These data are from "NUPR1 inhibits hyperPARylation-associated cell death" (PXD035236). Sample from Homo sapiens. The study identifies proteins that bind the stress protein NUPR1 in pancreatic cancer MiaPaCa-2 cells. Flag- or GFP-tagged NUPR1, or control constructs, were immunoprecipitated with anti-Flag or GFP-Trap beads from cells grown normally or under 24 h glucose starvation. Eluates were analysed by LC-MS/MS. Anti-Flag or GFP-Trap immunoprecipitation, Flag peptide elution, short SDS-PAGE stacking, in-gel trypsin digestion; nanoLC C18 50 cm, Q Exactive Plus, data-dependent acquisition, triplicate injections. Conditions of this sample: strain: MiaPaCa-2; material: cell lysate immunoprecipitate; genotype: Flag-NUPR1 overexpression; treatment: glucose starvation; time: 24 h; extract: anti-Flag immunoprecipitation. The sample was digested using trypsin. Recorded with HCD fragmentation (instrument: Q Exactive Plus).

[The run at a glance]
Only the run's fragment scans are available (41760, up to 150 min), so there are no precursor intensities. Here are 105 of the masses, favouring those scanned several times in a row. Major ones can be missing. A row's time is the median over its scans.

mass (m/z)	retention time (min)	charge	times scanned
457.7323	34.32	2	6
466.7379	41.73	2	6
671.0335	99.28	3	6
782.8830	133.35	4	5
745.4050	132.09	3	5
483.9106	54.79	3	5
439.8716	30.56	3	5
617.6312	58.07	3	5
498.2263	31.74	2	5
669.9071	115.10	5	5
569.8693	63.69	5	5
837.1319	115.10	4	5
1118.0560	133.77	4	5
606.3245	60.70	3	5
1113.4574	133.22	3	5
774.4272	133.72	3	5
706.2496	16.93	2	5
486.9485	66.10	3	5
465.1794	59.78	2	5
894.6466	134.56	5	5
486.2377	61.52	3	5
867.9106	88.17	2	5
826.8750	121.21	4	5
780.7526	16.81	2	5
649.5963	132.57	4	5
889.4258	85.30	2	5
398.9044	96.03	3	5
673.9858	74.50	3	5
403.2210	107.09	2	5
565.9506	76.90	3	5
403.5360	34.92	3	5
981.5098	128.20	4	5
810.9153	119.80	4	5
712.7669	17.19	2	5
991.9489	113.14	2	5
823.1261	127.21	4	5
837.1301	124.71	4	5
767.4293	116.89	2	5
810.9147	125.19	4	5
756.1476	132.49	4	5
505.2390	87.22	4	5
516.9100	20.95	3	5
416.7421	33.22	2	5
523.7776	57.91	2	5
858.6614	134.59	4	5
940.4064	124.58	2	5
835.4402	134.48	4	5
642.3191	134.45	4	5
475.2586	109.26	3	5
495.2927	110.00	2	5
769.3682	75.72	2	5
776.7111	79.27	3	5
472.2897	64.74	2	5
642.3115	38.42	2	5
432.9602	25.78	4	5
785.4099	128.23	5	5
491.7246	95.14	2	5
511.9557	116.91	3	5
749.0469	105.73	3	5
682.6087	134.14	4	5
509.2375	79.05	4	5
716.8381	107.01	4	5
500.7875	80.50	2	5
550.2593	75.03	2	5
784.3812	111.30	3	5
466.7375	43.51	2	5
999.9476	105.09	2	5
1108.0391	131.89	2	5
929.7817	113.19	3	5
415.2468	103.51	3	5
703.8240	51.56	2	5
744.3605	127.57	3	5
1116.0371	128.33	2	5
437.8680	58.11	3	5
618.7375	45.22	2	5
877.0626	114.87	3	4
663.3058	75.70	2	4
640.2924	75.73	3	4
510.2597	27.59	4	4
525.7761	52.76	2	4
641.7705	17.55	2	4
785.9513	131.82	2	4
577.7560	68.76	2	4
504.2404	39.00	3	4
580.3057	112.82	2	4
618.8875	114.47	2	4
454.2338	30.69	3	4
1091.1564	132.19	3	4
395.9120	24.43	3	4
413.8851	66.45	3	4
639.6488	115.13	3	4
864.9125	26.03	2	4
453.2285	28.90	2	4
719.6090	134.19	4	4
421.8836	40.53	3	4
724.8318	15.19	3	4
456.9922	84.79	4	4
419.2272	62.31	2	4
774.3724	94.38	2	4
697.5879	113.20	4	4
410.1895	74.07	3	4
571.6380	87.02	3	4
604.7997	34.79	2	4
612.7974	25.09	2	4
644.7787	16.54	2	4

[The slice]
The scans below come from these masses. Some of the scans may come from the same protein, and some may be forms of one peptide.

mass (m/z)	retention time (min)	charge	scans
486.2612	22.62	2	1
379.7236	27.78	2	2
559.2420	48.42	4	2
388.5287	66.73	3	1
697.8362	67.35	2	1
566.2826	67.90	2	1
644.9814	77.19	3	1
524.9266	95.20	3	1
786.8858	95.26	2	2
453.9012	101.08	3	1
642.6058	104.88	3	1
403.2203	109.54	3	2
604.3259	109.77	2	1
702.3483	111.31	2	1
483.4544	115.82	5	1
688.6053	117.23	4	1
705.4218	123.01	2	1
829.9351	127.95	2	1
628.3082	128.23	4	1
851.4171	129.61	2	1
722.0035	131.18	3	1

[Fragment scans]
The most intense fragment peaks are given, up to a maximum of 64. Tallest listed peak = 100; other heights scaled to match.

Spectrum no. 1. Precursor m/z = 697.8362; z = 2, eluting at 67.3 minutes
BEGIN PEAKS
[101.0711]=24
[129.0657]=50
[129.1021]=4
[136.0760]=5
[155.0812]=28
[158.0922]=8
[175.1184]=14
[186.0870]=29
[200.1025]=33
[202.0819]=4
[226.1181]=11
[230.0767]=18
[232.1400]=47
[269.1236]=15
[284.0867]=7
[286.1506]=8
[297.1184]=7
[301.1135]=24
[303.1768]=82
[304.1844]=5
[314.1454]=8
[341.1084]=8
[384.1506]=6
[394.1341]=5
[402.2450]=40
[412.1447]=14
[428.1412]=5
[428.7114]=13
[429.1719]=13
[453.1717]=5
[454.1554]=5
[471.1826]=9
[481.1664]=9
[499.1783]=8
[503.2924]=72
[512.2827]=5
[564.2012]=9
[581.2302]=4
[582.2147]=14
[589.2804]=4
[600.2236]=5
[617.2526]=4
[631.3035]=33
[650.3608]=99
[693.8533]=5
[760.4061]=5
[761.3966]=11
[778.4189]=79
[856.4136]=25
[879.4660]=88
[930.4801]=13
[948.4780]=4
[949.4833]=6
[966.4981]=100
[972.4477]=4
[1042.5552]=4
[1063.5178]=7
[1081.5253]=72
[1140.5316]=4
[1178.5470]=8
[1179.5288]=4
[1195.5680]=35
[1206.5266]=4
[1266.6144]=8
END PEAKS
Putative peptide: GAANDSTQFTVAGR (high)
Annotation: [(966.4981, "y9"), (650.3608, "y6"), (879.4660, "y8"), (303.1768, "y3"), (778.4189, "y7"), (503.2924, "y5"), (1081.5253, "y10"), (129.0657, "b2"), (232.1400, "y2"), (402.2450, "y4"), (1195.5680, "y11"), (200.1025, "b3"), (186.0870, "int. AN"), (301.1135, "int. AND"), (101.0711, "a2"), (230.0767, "int. ND"), (412.1447, "b5-NH3"), (175.1184, "y1"), (429.1719, "b5"), (761.3966, "y7-NH3"), (1178.5470, "y11-NH3"), (314.1454, "b4"), (158.0922, "y1-NH3"), (286.1506, "y3-NH3"), (1266.6144, "y12"), (499.1783, "b6-NH3"), (297.1184, "b4-NH3"), (1063.5178, "y10-H2O"), (760.4061, "y7-H2O"), (600.2236, "b7-NH3"), (617.2526, "b7"), (202.0819, "int. ND-CO"), (589.2804, "y11-H2O++")]

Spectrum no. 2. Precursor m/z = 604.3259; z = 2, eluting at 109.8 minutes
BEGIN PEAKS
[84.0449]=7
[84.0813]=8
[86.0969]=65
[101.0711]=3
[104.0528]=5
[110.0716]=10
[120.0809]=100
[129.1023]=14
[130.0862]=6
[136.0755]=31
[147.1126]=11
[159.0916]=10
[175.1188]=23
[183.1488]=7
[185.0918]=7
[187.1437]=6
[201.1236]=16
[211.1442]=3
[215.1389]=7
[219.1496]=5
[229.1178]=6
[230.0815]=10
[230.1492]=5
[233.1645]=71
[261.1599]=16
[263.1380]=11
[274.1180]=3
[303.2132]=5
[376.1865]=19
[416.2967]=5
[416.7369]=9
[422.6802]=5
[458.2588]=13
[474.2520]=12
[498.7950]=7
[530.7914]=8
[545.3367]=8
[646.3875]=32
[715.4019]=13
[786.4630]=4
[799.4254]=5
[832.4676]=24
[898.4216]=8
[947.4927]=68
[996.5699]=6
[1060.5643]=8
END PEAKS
Putative peptide: FLDWTELKR (high)
Annotation: [(120.0809, "imm. F"), (233.1645, "a2"), (947.4927, "y7"), (86.0969, "imm. L/I"), (646.3875, "y5"), (832.4676, "y6"), (175.1188, "y1"), (376.1865, "b3"), (261.1599, "b2"), (201.1236, "int. LD-CO"), (474.2520, "y7++"), (159.0916, "imm. W"), (416.7369, "y6++"), (84.0813, "imm. K-NH3"), (530.7914, "y8++"), (545.3367, "y4"), (84.0449, "imm. E-H2O"), (229.1178, "int. LD"), (416.2967, "y3"), (303.2132, "y2")]

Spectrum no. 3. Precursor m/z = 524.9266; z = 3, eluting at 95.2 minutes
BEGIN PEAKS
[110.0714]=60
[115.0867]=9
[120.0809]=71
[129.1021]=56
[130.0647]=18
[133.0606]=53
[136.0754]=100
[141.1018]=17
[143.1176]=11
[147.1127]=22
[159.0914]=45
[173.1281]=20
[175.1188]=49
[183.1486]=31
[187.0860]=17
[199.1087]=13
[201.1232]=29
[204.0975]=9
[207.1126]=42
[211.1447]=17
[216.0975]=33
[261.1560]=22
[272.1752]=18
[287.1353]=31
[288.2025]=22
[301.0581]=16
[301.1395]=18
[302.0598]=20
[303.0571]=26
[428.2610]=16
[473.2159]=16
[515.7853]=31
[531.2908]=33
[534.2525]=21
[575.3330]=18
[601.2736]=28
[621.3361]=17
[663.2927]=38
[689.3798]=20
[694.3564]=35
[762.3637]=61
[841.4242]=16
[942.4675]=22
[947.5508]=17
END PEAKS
Putative peptide: SQAWQPLVEGSENK (high)
Annotation: [(762.3637, "y7"), (129.1021, "y1-H2O"), (159.0914, "imm. W"), (663.2927, "y6"), (216.0975, "b2"), (287.1353, "b3"), (601.2736, "b5"), (261.1560, "y2"), (147.1127, "y1"), (534.2525, "y5"), (473.2159, "b4")]

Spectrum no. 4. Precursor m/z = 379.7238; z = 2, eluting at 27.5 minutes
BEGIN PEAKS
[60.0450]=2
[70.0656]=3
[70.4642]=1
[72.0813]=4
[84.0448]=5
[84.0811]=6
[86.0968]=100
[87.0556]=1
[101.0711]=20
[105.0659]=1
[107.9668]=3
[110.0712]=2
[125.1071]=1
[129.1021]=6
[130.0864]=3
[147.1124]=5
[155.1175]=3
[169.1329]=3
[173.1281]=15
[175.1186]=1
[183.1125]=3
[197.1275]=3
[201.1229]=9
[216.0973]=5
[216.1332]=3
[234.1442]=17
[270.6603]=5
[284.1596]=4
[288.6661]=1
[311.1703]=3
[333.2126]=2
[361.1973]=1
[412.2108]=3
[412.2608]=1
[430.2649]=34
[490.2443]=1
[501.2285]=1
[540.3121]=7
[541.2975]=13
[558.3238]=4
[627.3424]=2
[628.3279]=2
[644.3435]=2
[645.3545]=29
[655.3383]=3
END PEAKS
Putative peptide: LSQPVSK (high)
Annotation: [(86.0968, "imm. L/I"), (430.2649, "y4"), (645.3545, "y6"), (101.0711, "imm. Q"), (234.1442, "y2"), (173.1281, "a2"), (541.2975, "y5-NH3"), (201.1229, "b2"), (540.3121, "y5-H2O"), (129.1021, "y1-H2O"), (84.0811, "imm. K-NH3"), (84.0448, "imm. Q-NH3"), (147.1124, "y1"), (216.0973, "int. SQ"), (270.6603, "y5-H2O++"), (72.0813, "imm. V"), (558.3238, "y5"), (284.1596, "int. PVS"), (197.1275, "int. PV"), (311.1703, "b3-H2O"), (183.1125, "b2-H2O"), (169.1329, "int. PV-CO"), (216.1332, "y2-H2O"), (70.0656, "imm. P"), (130.0864, "y1-NH3"), (333.2126, "y3"), (60.0450, "imm. S"), (628.3279, "y6-NH3"), (627.3424, "y6-H2O")]

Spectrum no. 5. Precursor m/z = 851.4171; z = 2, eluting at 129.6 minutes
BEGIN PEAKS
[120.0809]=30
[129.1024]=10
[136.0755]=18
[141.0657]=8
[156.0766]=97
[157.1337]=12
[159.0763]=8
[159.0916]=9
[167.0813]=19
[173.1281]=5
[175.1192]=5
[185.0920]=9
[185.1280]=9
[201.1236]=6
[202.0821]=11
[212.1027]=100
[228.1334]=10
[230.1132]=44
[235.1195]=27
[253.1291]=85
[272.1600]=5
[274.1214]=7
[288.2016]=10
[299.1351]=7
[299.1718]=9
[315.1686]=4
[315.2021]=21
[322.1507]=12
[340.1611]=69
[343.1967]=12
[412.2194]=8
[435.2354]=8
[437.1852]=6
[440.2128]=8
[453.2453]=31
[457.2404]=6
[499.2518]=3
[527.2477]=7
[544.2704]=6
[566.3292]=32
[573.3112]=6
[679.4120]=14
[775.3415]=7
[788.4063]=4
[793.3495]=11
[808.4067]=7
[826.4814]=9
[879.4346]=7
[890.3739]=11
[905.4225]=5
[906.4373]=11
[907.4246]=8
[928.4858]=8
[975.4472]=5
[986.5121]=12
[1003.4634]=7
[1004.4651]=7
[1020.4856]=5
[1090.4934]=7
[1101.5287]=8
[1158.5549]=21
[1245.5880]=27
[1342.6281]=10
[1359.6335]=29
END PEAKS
Putative peptide: ASALNSGDC(cam)FLLLSPH (high)
Annotation: [(212.1027, "b3-H2O"), (156.0766, "y1"), (253.1291, "y2"), (340.1611, "y3"), (230.1132, "b3"), (566.3292, "y5"), (453.2453, "y4"), (120.0809, "imm. F"), (1359.6335, "y12"), (235.1195, "y2-H2O"), (1245.5880, "y11"), (1158.5549, "y10"), (315.2021, "a4"), (167.0813, "int. SP-H2O"), (679.4120, "y6"), (986.5121, "y8"), (322.1507, "y3-H2O"), (343.1967, "b4"), (157.1337, "int. AL-CO"), (202.0821, "int. NS"), (228.1334, "int. LN"), (185.1280, "int. AL"), (826.4814, "y7"), (299.1718, "int. ALN"), (185.0920, "int. SP"), (440.2128, "b5-NH3"), (435.2354, "y4-H2O"), (159.0763, "b2"), (141.0657, "b2-H2O"), (1101.5287, "y9"), (527.2477, "b6-NH3"), (201.1236, "int. LS"), (544.2704, "b6"), (457.2404, "b5"), (173.1281, "int. LS-CO"), (272.1600, "int. SAL"), (315.1686, "int. LNS")]

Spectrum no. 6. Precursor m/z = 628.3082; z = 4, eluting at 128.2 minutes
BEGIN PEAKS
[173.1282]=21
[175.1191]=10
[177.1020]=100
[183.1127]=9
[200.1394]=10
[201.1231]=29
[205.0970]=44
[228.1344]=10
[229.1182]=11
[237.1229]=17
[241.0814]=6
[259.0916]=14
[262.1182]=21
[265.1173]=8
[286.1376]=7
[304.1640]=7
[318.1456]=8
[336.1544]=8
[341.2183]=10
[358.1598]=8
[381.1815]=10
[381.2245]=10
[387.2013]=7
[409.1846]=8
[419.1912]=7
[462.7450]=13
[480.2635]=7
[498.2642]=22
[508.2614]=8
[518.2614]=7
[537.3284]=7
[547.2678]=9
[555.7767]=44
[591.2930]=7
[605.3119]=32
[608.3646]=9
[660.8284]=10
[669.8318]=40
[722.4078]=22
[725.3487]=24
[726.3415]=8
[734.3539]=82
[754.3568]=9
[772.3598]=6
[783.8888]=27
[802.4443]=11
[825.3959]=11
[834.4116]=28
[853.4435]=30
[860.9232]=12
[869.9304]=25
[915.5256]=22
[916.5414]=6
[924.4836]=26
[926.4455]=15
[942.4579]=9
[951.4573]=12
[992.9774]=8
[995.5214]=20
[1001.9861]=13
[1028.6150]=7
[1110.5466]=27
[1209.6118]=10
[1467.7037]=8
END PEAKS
Putative peptide: GFGFVTYATVEEVDAAMNARPHK (high)
Annotation: [(177.1020, "a2"), (734.3539, "y13++"), (205.0970, "b2"), (555.7767, "y10++"), (669.8318, "y12++"), (605.3119, "y11++"), (853.4435, "y7"), (201.1231, "int. VT"), (834.4116, "y15++"), (783.8888, "y14++"), (1110.5466, "y10"), (924.4836, "y8"), (869.9304, "y16++"), (725.3487, "y13-H2O++"), (722.4078, "y6"), (498.2642, "y9++"), (173.1282, "int. VT-CO"), (262.1182, "b3"), (995.5214, "y9"), (237.1229, "int. TY-CO"), (926.4455, "b9-H2O"), (259.0916, "int. EE"), (1001.9861, "y18++"), (462.7450, "y8++"), (951.4573, "y17++"), (860.9232, "y16-H2O++"), (825.3959, "b8-H2O"), (229.1182, "int. VE"), (1209.6118, "y11"), (381.2245, "y3"), (660.8284, "y12-H2O++"), (754.3568, "b7-H2O"), (608.3646, "y5"), (942.4579, "y17-H2O++"), (183.1127, "int. VT-H2O"), (547.2678, "y10-NH3++"), (265.1173, "int. TY"), (992.9774, "y18-H2O++"), (409.1846, "b4"), (358.1598, "int. VEE"), (318.1456, "int. TYA-H2O"), (336.1544, "int. TYA"), (1467.7037, "y13"), (591.2930, "b6-H2O"), (537.3284, "y4"), (286.1376, "int. VDA"), (304.1640, "int. GFV"), (241.0814, "int. EE-H2O"), (772.3598, "b7")]

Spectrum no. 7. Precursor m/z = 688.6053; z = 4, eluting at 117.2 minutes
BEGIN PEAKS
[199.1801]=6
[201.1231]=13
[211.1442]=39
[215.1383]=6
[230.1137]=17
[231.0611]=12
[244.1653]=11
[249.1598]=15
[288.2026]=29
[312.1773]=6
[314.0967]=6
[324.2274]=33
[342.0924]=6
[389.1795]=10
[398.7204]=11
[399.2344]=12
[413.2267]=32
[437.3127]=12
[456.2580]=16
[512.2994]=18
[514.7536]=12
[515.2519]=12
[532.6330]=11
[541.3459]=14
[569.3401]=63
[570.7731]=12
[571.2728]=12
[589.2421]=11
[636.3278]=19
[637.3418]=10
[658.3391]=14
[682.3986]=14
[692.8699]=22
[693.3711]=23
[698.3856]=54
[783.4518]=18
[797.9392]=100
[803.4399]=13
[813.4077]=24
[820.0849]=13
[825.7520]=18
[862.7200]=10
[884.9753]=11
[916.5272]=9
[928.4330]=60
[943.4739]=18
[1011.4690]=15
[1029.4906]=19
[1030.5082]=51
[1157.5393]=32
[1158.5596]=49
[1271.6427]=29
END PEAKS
Putative peptide: RLEGIEN(deam)DTQPILLQSC(cam)TGLVTHR (high)
Annotation: [(797.9392, "y14++"), (569.3401, "b5"), (928.4330, "b8"), (698.3856, "b6"), (1030.5082, "y9"), (1158.5596, "y10"), (211.1442, "int. PI"), (324.2274, "int. PIL"), (1157.5393, "b10"), (413.2267, "y3"), (1271.6427, "y11"), (813.4077, "b7"), (693.3711, "y12++ isotope"), (692.8699, "y12++"), (636.3278, "y11++"), (1029.4906, "b9"), (512.2994, "y4"), (783.4518, "y7"), (943.4739, "y8"), (230.1137, "int. TQ"), (456.2580, "b4"), (1011.4690, "b9-H2O"), (541.3459, "a5"), (682.3986, "y6"), (201.1231, "int. VT"), (231.0611, "int. N(deam)D"), (437.3127, "int. PILL"), (515.2519, "b9++"), (571.2728, "y10-NH3++"), (399.2344, "b3"), (312.1773, "y2")]

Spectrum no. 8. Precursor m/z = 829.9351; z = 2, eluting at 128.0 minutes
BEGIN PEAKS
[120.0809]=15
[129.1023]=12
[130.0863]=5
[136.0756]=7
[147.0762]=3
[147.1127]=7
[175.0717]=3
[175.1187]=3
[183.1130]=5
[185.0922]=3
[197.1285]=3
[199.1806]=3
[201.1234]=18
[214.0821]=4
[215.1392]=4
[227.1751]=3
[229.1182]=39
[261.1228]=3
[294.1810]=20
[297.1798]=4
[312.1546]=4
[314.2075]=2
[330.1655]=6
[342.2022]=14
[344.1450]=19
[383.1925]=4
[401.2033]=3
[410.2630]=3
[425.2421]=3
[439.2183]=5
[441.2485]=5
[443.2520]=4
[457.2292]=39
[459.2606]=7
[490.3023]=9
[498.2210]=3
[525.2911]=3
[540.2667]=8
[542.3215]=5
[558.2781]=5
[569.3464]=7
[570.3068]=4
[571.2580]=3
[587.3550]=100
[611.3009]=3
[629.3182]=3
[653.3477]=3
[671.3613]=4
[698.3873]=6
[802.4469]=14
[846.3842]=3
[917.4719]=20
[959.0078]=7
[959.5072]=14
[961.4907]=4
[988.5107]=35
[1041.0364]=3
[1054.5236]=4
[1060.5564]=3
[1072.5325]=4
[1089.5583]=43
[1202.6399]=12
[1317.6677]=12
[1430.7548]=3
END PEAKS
Putative peptide: LDLDLTADSQPPVFK (high)
Annotation: [(587.3550, "y5"), (1089.5583, "y10"), (229.1182, "b2"), (457.2292, "b4"), (988.5107, "y9"), (917.4719, "y8"), (294.1810, "y2"), (344.1450, "int. DLD"), (201.1234, "a2"), (120.0809, "imm. F"), (802.4469, "y7"), (342.2022, "b3"), (129.1023, "y1-H2O"), (1202.6399, "y11"), (1317.6677, "y12"), (490.3023, "y4"), (147.1127, "y1"), (698.3873, "y6-NH3"), (330.1655, "int. DLT"), (439.2183, "b4-H2O"), (441.2485, "int. PPVF"), (130.0863, "y1-NH3"), (215.1392, "int. LT"), (443.2520, "int. LDLT"), (312.1546, "int. DLT-H2O"), (671.3613, "b6"), (401.2033, "int. DLTA"), (653.3477, "b6-H2O"), (1430.7548, "y13"), (197.1285, "int. PV"), (314.2075, "a3")]

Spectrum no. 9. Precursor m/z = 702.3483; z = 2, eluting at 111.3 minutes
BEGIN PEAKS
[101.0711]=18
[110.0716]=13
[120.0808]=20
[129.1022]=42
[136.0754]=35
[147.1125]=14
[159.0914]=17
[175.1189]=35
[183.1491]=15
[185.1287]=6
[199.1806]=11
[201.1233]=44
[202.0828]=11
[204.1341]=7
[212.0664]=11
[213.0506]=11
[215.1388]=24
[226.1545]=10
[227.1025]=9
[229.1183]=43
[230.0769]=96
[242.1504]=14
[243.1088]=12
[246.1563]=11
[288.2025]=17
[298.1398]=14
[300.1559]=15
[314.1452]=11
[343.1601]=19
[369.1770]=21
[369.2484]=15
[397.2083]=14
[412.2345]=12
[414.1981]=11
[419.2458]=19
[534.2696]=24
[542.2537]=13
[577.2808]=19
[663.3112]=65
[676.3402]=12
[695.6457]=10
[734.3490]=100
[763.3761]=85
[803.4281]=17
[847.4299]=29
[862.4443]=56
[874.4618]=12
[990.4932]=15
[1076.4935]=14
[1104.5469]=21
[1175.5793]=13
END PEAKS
Putative peptide: DLANQVSVC(cam)LER (high)
Annotation: [(763.3761, "y6"), (862.4443, "y7"), (201.1233, "a2"), (229.1183, "b2"), (175.1189, "y1"), (1104.5469, "y9"), (577.2808, "y4"), (101.0711, "imm. Q"), (990.4932, "y8"), (300.1559, "b3"), (1175.5793, "y10"), (542.2537, "b5"), (676.3402, "y5"), (414.1981, "b4"), (314.1452, "int. ANQ")]

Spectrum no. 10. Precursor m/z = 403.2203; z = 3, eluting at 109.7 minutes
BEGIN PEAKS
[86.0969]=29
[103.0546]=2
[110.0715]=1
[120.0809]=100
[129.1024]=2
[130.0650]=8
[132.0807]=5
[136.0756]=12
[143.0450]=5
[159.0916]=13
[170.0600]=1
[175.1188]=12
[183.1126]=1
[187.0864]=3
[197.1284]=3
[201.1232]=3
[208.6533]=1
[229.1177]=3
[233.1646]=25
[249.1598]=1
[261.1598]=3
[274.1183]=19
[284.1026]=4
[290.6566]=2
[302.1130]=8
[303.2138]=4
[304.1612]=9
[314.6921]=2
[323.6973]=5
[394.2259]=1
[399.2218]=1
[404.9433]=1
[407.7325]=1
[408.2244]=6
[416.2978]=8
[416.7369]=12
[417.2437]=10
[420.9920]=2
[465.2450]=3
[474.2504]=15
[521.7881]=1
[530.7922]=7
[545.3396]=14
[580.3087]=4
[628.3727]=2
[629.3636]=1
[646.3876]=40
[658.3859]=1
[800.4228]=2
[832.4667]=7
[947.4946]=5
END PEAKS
Same neutral mass as scan 2, at another charge and at about the same time. The peaks in common include that scan's y3, y4, y5, y6, y6++, y7, y7++ and y8++.
Putative peptide: FLDWTELKR (high)
Annotation: [(120.0809, "imm. F"), (646.3876, "y5"), (86.0969, "imm. L/I"), (233.1646, "a2"), (274.1183, "int. DW-CO"), (474.2504, "y7++"), (545.3396, "y4"), (159.0916, "imm. W"), (175.1188, "y1"), (416.7369, "y6++"), (302.1130, "int. DW"), (416.2978, "y3"), (832.4667, "y6"), (530.7922, "y8++"), (408.2244, "y6-NH3++"), (947.4946, "y7"), (323.6973, "y5++"), (303.2138, "y2"), (465.2450, "y7-H2O++"), (261.1598, "b2"), (201.1232, "int. LD-CO"), (229.1177, "int. LD"), (314.6921, "y5-H2O++"), (628.3727, "y5-H2O"), (629.3636, "y5-NH3"), (208.6533, "y3++"), (521.7881, "y8-H2O++"), (407.7325, "y6-H2O++")]

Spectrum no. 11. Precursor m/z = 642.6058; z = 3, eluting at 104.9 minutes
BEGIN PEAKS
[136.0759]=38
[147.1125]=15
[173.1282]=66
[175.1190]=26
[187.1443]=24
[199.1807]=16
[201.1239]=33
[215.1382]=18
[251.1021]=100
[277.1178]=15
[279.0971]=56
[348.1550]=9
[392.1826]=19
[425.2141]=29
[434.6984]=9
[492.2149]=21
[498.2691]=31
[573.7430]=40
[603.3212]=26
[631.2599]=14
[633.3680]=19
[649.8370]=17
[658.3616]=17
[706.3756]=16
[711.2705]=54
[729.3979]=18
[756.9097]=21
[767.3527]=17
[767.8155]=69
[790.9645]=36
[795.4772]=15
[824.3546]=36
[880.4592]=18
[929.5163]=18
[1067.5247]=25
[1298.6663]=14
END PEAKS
Putative peptide: DYLLC(cam)DYN(deam)RDGDSYR (high)
Annotation: [(251.1021, "a2"), (767.8155, "y12++"), (279.0971, "b2"), (711.2705, "y11++"), (573.7430, "y9++"), (136.0759, "imm. Y"), (824.3546, "y13++"), (425.2141, "y3"), (175.1190, "y1"), (492.2149, "y8++"), (392.1826, "b3"), (631.2599, "y10++"), (434.6984, "y7++")]

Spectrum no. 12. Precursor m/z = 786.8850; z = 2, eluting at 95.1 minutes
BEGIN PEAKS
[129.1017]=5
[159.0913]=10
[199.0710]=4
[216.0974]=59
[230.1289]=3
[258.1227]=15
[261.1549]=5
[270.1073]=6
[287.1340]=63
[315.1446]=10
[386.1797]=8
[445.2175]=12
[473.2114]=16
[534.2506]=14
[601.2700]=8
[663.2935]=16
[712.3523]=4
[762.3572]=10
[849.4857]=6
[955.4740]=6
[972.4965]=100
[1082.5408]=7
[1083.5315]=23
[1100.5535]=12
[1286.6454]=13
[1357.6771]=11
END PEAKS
The same neutral mass as scan 3, in a different charge state and at about the same time. The peaks in common include scan 3's b2, b3, b4, b5, y2, y5, y6 and y7.
Putative peptide: SQAWQPLVEGSENK (high)
Annotation: [(972.4965, "y9"), (287.1340, "b3"), (216.0974, "b2"), (1083.5315, "y10-NH3"), (473.2114, "b4"), (663.2935, "y6"), (258.1227, "int. AW"), (534.2506, "y5"), (1286.6454, "y11"), (1100.5535, "y10"), (445.2175, "a4"), (1357.6771, "y12"), (315.1446, "int. WQ"), (159.0913, "imm. W"), (762.3572, "y7"), (601.2700, "b5"), (386.1797, "int. QAW"), (1082.5408, "y10-H2O"), (270.1073, "b3-NH3"), (955.4740, "y9-NH3"), (129.1017, "y1-H2O"), (261.1549, "y2"), (199.0710, "b2-NH3"), (230.1289, "int. AW-CO")]

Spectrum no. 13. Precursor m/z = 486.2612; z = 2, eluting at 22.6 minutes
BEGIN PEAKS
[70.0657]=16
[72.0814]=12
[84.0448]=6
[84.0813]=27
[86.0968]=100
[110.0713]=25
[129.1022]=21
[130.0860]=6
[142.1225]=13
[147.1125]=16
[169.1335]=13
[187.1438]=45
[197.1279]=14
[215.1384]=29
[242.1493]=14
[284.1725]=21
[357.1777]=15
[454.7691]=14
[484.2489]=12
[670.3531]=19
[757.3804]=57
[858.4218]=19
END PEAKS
Putative peptide: LTSSVAEHK (high)
Annotation: [(86.0968, "imm. L/I"), (757.3804, "y7"), (187.1438, "a2"), (215.1384, "b2"), (84.0813, "imm. K-NH3"), (110.0713, "imm. H"), (129.1022, "y1-H2O"), (284.1725, "y2"), (670.3531, "y6"), (858.4218, "y8"), (147.1125, "y1"), (197.1279, "b2-H2O"), (484.2489, "y4"), (72.0814, "imm. V"), (130.0860, "y1-NH3"), (84.0448, "imm. E-H2O")]

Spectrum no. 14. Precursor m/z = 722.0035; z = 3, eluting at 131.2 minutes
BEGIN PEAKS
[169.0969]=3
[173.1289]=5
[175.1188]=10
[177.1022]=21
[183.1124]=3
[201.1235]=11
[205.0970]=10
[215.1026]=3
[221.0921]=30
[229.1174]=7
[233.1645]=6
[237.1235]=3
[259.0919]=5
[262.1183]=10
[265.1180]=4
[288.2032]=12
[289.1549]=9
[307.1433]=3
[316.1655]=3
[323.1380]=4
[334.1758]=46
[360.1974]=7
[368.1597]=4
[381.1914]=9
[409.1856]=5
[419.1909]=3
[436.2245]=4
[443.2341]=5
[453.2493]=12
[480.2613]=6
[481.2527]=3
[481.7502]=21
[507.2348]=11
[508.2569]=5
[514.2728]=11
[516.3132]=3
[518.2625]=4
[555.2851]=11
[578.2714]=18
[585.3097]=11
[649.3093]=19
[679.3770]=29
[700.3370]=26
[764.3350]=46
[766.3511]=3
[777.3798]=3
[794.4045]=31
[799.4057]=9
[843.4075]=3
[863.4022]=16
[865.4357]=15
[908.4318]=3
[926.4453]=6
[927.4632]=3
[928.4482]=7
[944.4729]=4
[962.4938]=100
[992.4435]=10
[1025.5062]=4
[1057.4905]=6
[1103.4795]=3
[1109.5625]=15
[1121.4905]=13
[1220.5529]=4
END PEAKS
Against scan 6, the neutral mass is about 346.22 Da lighter. Shared peaks include scan 6's b2, b3 and b4. Shifted by that mass: that scan's y7 to 507.2348 (y4 here), y8 to 578.2714 (y5 here), y9 to 649.3093 (y6 here), y10 to 764.3350 (y7 here), y11 to 863.4022 (y8 here).
Putative peptide: GFGFVTYATVEEVDAAM(ox)NAR (high)
Annotation: [(764.3350, "y7"), (700.3370, "y7-CH4SO"), (177.1022, "a2"), (649.3093, "y6"), (578.2714, "y5"), (863.4022, "y8"), (1121.4905, "y10"), (585.3097, "y6-CH4SO"), (507.2348, "y4"), (514.2728, "y5-CH4SO"), (175.1188, "y1"), (262.1183, "b3"), (205.0970, "b2"), (992.4435, "y9"), (381.1914, "a4"), (799.4057, "y8-CH4SO"), (360.1974, "y3"), (928.4482, "y9-CH4SO"), (1057.4905, "y10-CH4SO"), (480.2613, "a5"), (926.4453, "b9-H2O"), (409.1856, "b4"), (508.2569, "b5"), (443.2341, "y4-CH4SO"), (1025.5062, "b10-H2O"), (1220.5529, "y11"), (843.4075, "b8"), (1103.4795, "y10-H2O")]

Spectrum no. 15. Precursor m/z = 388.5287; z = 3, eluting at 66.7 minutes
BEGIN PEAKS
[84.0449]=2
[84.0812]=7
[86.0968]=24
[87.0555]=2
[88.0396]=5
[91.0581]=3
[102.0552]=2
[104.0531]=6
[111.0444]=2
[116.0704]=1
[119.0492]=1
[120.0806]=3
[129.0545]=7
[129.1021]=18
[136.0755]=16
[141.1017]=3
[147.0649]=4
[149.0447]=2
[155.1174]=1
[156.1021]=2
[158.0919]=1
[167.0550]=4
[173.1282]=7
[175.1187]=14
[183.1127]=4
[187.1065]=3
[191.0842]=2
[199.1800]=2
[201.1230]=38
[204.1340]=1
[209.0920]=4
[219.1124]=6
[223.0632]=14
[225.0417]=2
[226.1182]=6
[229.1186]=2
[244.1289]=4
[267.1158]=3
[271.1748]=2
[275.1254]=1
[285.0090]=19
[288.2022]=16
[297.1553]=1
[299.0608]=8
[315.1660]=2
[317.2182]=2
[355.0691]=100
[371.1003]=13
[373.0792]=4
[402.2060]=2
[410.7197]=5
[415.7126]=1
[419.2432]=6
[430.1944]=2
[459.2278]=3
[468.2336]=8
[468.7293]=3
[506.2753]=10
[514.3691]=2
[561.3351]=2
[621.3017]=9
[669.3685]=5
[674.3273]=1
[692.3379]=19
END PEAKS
Putative peptide: DLDKADSMIR (high)
Annotation: [(201.1230, "a2"), (86.0968, "imm. L/I"), (692.3379, "y6"), (288.2022, "y2"), (175.1187, "y1"), (506.2753, "y4"), (621.3017, "y5"), (468.2336, "y8++"), (84.0812, "imm. K-NH3"), (104.0531, "imm. M"), (419.2432, "y3"), (88.0396, "a1"), (410.7197, "y7++"), (459.2278, "y8-H2O++"), (229.1186, "b2"), (430.1944, "int. DKAD"), (315.1660, "int. DKA"), (271.1748, "y2-NH3"), (402.2060, "y7-NH3++"), (674.3273, "y6-H2O"), (158.0919, "y1-NH3")]

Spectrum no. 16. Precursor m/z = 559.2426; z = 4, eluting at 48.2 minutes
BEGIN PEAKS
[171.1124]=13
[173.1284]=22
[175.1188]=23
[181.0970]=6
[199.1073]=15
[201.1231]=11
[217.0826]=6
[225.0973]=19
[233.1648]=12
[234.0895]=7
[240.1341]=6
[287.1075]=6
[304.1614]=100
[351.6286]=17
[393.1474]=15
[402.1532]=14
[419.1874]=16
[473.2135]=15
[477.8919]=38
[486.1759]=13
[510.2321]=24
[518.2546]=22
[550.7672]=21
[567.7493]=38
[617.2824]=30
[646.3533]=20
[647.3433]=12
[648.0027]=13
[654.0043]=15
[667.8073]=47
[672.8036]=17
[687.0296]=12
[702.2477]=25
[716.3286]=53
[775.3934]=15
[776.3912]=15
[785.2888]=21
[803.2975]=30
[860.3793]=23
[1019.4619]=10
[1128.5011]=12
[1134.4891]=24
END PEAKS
Putative peptide: C(cam)TSHSETPTVDDEEKVDER (high)
Annotation: [(304.1614, "y2"), (716.3286, "y12++"), (667.8073, "y11++"), (567.7493, "y9++"), (477.8919, "y12+++"), (617.2824, "y10++"), (803.2975, "b7"), (702.2477, "b6"), (1134.4891, "y9"), (510.2321, "y8++"), (175.1188, "y1"), (518.2546, "y4"), (173.1284, "int. TV-CO"), (785.2888, "b7-H2O"), (646.3533, "y5"), (225.0973, "int. SH"), (351.6286, "b6++"), (419.1874, "y3"), (393.1474, "b7-H2O++"), (199.1073, "int. TP"), (776.3912, "y6 isotope"), (775.3934, "y6"), (402.1532, "b7++"), (171.1124, "int. TP-CO"), (486.1759, "b4"), (201.1231, "int. TV"), (1019.4619, "y8"), (234.0895, "a2"), (181.0970, "int. TP-H2O"), (287.1075, "b5++"), (217.0826, "int. SE")]

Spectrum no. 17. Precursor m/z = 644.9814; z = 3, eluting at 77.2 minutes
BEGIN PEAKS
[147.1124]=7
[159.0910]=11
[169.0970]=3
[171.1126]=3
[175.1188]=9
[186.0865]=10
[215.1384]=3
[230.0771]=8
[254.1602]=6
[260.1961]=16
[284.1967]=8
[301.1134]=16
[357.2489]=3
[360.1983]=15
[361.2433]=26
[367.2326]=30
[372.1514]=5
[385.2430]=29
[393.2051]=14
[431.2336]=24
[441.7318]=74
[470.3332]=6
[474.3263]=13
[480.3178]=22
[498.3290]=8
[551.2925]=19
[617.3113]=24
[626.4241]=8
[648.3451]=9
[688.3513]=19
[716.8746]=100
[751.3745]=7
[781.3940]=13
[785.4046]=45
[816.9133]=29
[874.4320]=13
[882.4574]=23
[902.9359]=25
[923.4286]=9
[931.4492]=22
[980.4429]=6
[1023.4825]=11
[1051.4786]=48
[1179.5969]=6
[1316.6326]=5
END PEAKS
Putative peptide: AGGDAEPRPAEPPAWAGGAR (high)
Annotation: [(716.8746, "y14++"), (441.7318, "y9++"), (1051.4786, "b11"), (785.4046, "y8"), (816.9133, "y16++"), (902.9359, "y18++"), (431.2336, "y5"), (617.3113, "y6"), (882.4574, "y9"), (931.4492, "y19++"), (551.2925, "int. PRPAE"), (688.3513, "y7"), (301.1134, "b4"), (360.1983, "y4"), (393.2051, "y8++"), (874.4320, "y17++"), (781.3940, "y15++"), (1023.4825, "a11"), (159.0910, "imm. W"), (186.0865, "b3"), (175.1188, "y1"), (648.3451, "int. PRPAEP"), (230.0771, "int. GGD"), (1179.5969, "y12"), (254.1602, "int. PR"), (1316.6326, "b14"), (372.1514, "b5"), (169.0970, "int. PA")]

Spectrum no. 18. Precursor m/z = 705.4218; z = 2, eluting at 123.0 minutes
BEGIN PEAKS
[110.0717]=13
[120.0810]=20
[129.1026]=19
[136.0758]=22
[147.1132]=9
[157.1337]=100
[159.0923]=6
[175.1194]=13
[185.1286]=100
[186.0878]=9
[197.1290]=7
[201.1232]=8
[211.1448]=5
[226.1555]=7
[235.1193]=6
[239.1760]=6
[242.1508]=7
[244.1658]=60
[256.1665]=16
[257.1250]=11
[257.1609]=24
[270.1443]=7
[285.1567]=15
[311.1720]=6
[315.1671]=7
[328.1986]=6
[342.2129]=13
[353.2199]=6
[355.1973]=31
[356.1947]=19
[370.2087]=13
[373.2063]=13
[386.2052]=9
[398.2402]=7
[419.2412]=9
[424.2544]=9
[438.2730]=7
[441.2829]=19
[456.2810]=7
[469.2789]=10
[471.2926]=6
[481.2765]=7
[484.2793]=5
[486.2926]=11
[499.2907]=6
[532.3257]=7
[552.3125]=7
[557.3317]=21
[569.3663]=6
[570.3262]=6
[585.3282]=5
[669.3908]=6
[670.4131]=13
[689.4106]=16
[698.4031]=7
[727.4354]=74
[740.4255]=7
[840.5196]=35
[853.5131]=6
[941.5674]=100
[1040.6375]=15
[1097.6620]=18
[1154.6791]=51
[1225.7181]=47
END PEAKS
Putative peptide: ALAGGVTLGLAIEPK (high)
Annotation: [(185.1286, "b2"), (941.5674, "y9"), (157.1337, "a2"), (727.4354, "y7"), (244.1658, "y2"), (1154.6791, "y12"), (1225.7181, "y13"), (840.5196, "y8"), (355.1973, "y3-H2O"), (557.3317, "y5"), (441.2829, "a6"), (129.1026, "y1-H2O"), (1097.6620, "y11"), (256.1665, "b3"), (1040.6375, "y10"), (285.1567, "int. AGGV"), (370.2087, "b5"), (342.2129, "a5"), (670.4131, "y6"), (373.2063, "y3"), (486.2926, "y4"), (469.2789, "b6"), (186.0878, "int. AGG"), (147.1132, "y1"), (201.1232, "int. VT"), (552.3125, "b7-H2O"), (740.4255, "b9"), (315.1671, "int. GGVT"), (226.1555, "y2-H2O"), (242.1508, "int. LAG"), (853.5131, "b10"), (570.3262, "b7"), (471.2926, "y9++")]

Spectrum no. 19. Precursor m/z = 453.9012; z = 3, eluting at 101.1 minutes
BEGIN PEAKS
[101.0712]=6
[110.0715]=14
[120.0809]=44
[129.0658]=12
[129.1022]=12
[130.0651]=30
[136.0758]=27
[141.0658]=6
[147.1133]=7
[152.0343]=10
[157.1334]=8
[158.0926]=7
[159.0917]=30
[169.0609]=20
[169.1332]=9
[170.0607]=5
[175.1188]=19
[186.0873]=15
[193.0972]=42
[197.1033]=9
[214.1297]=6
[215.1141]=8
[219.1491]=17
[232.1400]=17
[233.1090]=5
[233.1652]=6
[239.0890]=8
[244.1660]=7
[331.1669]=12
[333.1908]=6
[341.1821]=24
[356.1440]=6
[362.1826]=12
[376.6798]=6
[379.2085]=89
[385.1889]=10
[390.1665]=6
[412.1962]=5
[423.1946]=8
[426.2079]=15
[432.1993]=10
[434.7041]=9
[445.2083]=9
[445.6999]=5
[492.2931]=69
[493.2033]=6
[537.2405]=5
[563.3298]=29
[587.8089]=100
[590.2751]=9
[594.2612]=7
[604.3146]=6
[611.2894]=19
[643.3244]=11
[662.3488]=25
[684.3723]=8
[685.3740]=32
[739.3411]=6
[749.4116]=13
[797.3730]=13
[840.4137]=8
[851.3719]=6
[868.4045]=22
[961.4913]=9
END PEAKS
Putative peptide: GQGRPDWAIFGR (high)
Annotation: [(587.8089, "y10++"), (379.2085, "y3"), (492.2931, "y4"), (120.0809, "imm. F"), (159.0917, "imm. W"), (563.3298, "y5"), (868.4045, "b8"), (169.0609, "b2-NH3"), (611.2894, "b6"), (175.1188, "y1"), (232.1400, "y2"), (426.2079, "int. GRPD"), (186.0873, "b2"), (797.3730, "b7"), (749.4116, "y6"), (362.1826, "y3-NH3"), (643.3244, "y11-NH3++"), (961.4913, "y8"), (434.7041, "b8++"), (840.4137, "a8"), (215.1141, "a3"), (594.2612, "b6-NH3"), (158.0926, "a2"), (851.3719, "b8-NH3"), (101.0712, "imm. Q"), (214.1297, "y2-H2O")]

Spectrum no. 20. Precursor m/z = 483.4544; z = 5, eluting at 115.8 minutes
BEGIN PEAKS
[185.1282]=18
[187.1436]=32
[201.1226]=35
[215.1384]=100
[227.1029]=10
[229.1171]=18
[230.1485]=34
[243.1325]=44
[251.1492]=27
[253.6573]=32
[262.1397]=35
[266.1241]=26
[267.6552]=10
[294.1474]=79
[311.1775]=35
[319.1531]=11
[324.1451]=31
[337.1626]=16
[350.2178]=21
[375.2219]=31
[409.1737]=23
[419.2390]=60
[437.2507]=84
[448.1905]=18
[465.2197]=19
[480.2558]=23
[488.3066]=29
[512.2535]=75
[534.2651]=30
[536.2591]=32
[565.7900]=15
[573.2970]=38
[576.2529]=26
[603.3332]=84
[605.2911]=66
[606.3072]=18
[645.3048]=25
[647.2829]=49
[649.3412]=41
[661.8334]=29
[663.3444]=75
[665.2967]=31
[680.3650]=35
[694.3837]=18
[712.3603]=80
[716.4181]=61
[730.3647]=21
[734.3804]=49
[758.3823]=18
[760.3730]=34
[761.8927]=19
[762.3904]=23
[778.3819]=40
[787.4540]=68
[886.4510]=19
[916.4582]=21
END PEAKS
Putative peptide: LEAQHQALVTLWHQLHVDM(ox)K (high)
Annotation: [(215.1384, "a2"), (712.3603, "y11++"), (294.1474, "y2"), (512.2535, "y8++"), (605.2911, "y9++"), (243.1325, "b2"), (778.3819, "b7"), (573.2970, "y9-CH4SO++"), (230.1485, "y2-CH4SO"), (760.3730, "b7-H2O"), (661.8334, "y10++"), (645.3048, "y5"), (409.1737, "y3"), (480.2558, "y8-CH4SO++"), (762.3904, "y12++ isotope"), (886.4510, "y7"), (761.8927, "y12++"), (465.2197, "int. AQHQ"), (758.3823, "y6"), (694.3837, "y6-CH4SO"), (337.1626, "int. AQH")]
Another precursor seems to contribute: HLVSPEALDLLDK/3 at m/z 483.94, with b2 251.1492, y2 262.1397, b3 350.2178, y3 375.2219, b4 437.2507, y4 488.3066, y5 603.3332, b6 663.3444, y6 716.4181, b7 734.3804, y7 787.4540

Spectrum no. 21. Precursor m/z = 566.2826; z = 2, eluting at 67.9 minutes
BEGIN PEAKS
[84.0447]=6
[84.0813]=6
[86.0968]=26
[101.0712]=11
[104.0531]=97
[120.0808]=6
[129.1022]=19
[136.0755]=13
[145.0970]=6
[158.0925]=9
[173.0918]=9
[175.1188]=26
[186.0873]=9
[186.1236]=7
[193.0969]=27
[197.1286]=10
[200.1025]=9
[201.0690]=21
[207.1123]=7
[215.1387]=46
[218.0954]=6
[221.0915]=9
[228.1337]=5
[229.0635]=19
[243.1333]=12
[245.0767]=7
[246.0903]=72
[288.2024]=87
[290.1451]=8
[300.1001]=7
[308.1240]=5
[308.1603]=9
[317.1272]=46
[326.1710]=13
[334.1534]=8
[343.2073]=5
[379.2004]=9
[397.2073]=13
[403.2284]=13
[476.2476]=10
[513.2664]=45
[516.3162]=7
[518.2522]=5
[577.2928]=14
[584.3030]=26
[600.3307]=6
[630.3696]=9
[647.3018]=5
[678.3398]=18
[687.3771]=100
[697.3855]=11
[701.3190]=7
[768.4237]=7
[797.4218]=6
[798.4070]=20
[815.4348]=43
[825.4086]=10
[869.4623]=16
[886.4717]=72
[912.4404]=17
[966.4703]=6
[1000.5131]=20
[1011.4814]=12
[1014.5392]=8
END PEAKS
Putative peptide: MNAQGNLDLR (high)
Annotation: [(687.3771, "y6"), (104.0531, "imm. M"), (288.2024, "y2"), (886.4717, "y8"), (246.0903, "b2"), (317.1272, "b3"), (815.4348, "y7"), (86.0968, "imm. L/I"), (175.1188, "y1"), (798.4070, "y7-NH3"), (1000.5131, "y9"), (229.0635, "b2-NH3"), (403.2284, "y3"), (101.0712, "imm. Q"), (158.0925, "y1-NH3"), (186.0873, "int. NA"), (200.1025, "int. AQ"), (300.1001, "b3-NH3"), (516.3162, "y4"), (84.0447, "imm. Q-NH3"), (218.0954, "a2"), (797.4218, "y7-H2O"), (228.1337, "int. NL")]
Another precursor seems to contribute: GYSFTTTAER/2 at m/z 566.77, with b2 221.0915, b3 308.1240, y4 476.2476, y5 577.2928, y6 678.3398, y7 825.4086, y8 912.4404

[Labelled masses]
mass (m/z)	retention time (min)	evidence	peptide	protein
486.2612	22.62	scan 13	LTSSVAEHK	SVIL
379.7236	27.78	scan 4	LSQPVSK	SVIL
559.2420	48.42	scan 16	C(cam)TSHSETPTVDDEEKVDER	SVIL
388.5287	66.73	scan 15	DLDKADSMIR	PLEC
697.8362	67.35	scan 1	GAANDSTQFTVAGR	SVIL
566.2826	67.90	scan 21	MNAQGNLDLR	SVIL
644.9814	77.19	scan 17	AGGDAEPRPAEPPAWAGGAR	PGAM5
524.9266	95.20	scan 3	SQAWQPLVEGSENK	SVIL
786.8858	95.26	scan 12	SQAWQPLVEGSENK	SVIL
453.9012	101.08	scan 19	GQGRPDWAIFGR	SVIL
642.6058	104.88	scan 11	DYLLC(cam)DYN(deam)RDGDSYR	CAPZB
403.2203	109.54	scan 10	FLDWTELKR	SVIL
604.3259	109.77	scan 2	FLDWTELKR	SVIL
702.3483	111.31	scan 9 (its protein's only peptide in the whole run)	DLANQVSVC(cam)LER	NCOA4 (rests on one peptide)
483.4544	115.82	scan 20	LEAQHQALVTLWHQLHVDM(ox)K	PLEC
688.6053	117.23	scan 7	RLEGIEN(deam)DTQPILLQSC(cam)TGLVTHR	SVIL
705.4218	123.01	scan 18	ALAGGVTLGLAIEPK	AFAP1
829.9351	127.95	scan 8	LDLDLTADSQPPVFK	TRIM28
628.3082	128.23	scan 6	GFGFVTYATVEEVDAAMNARPHK	HNRNPA1 (or a close relative)
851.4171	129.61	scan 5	ASALNSGDC(cam)FLLLSPH	SVIL
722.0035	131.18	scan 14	GFGFVTYATVEEVDAAM(ox)NAR	HNRNPA1 (or a close relative)

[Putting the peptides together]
- Scans 1, 2, 3, 4, 5, 7, 10, 12, 13, 16, 19 and 21: 10 peptides of Supervillin (SVIL, O95425). These scans cover residues 10-33, 671-689, 825-831, 928-941, 1023-1032, 1204-1217, 1341-1349, 1463-1478, 1654-1665 and 1679-1687 of its 2214 residues.
- Scans 6 and 14: 2 peptides of Heterogeneous nuclear ribonucleoprotein A1 (HNRNPA1, P09651). These scans cover residues 56-78 of its 372 residues. Each could also come from a close relative.
- Scans 15 and 20: 2 peptides of Plectin (PLEC, Q15149). These scans cover residues 578-587 and 1009-1028 of its 4684 residues.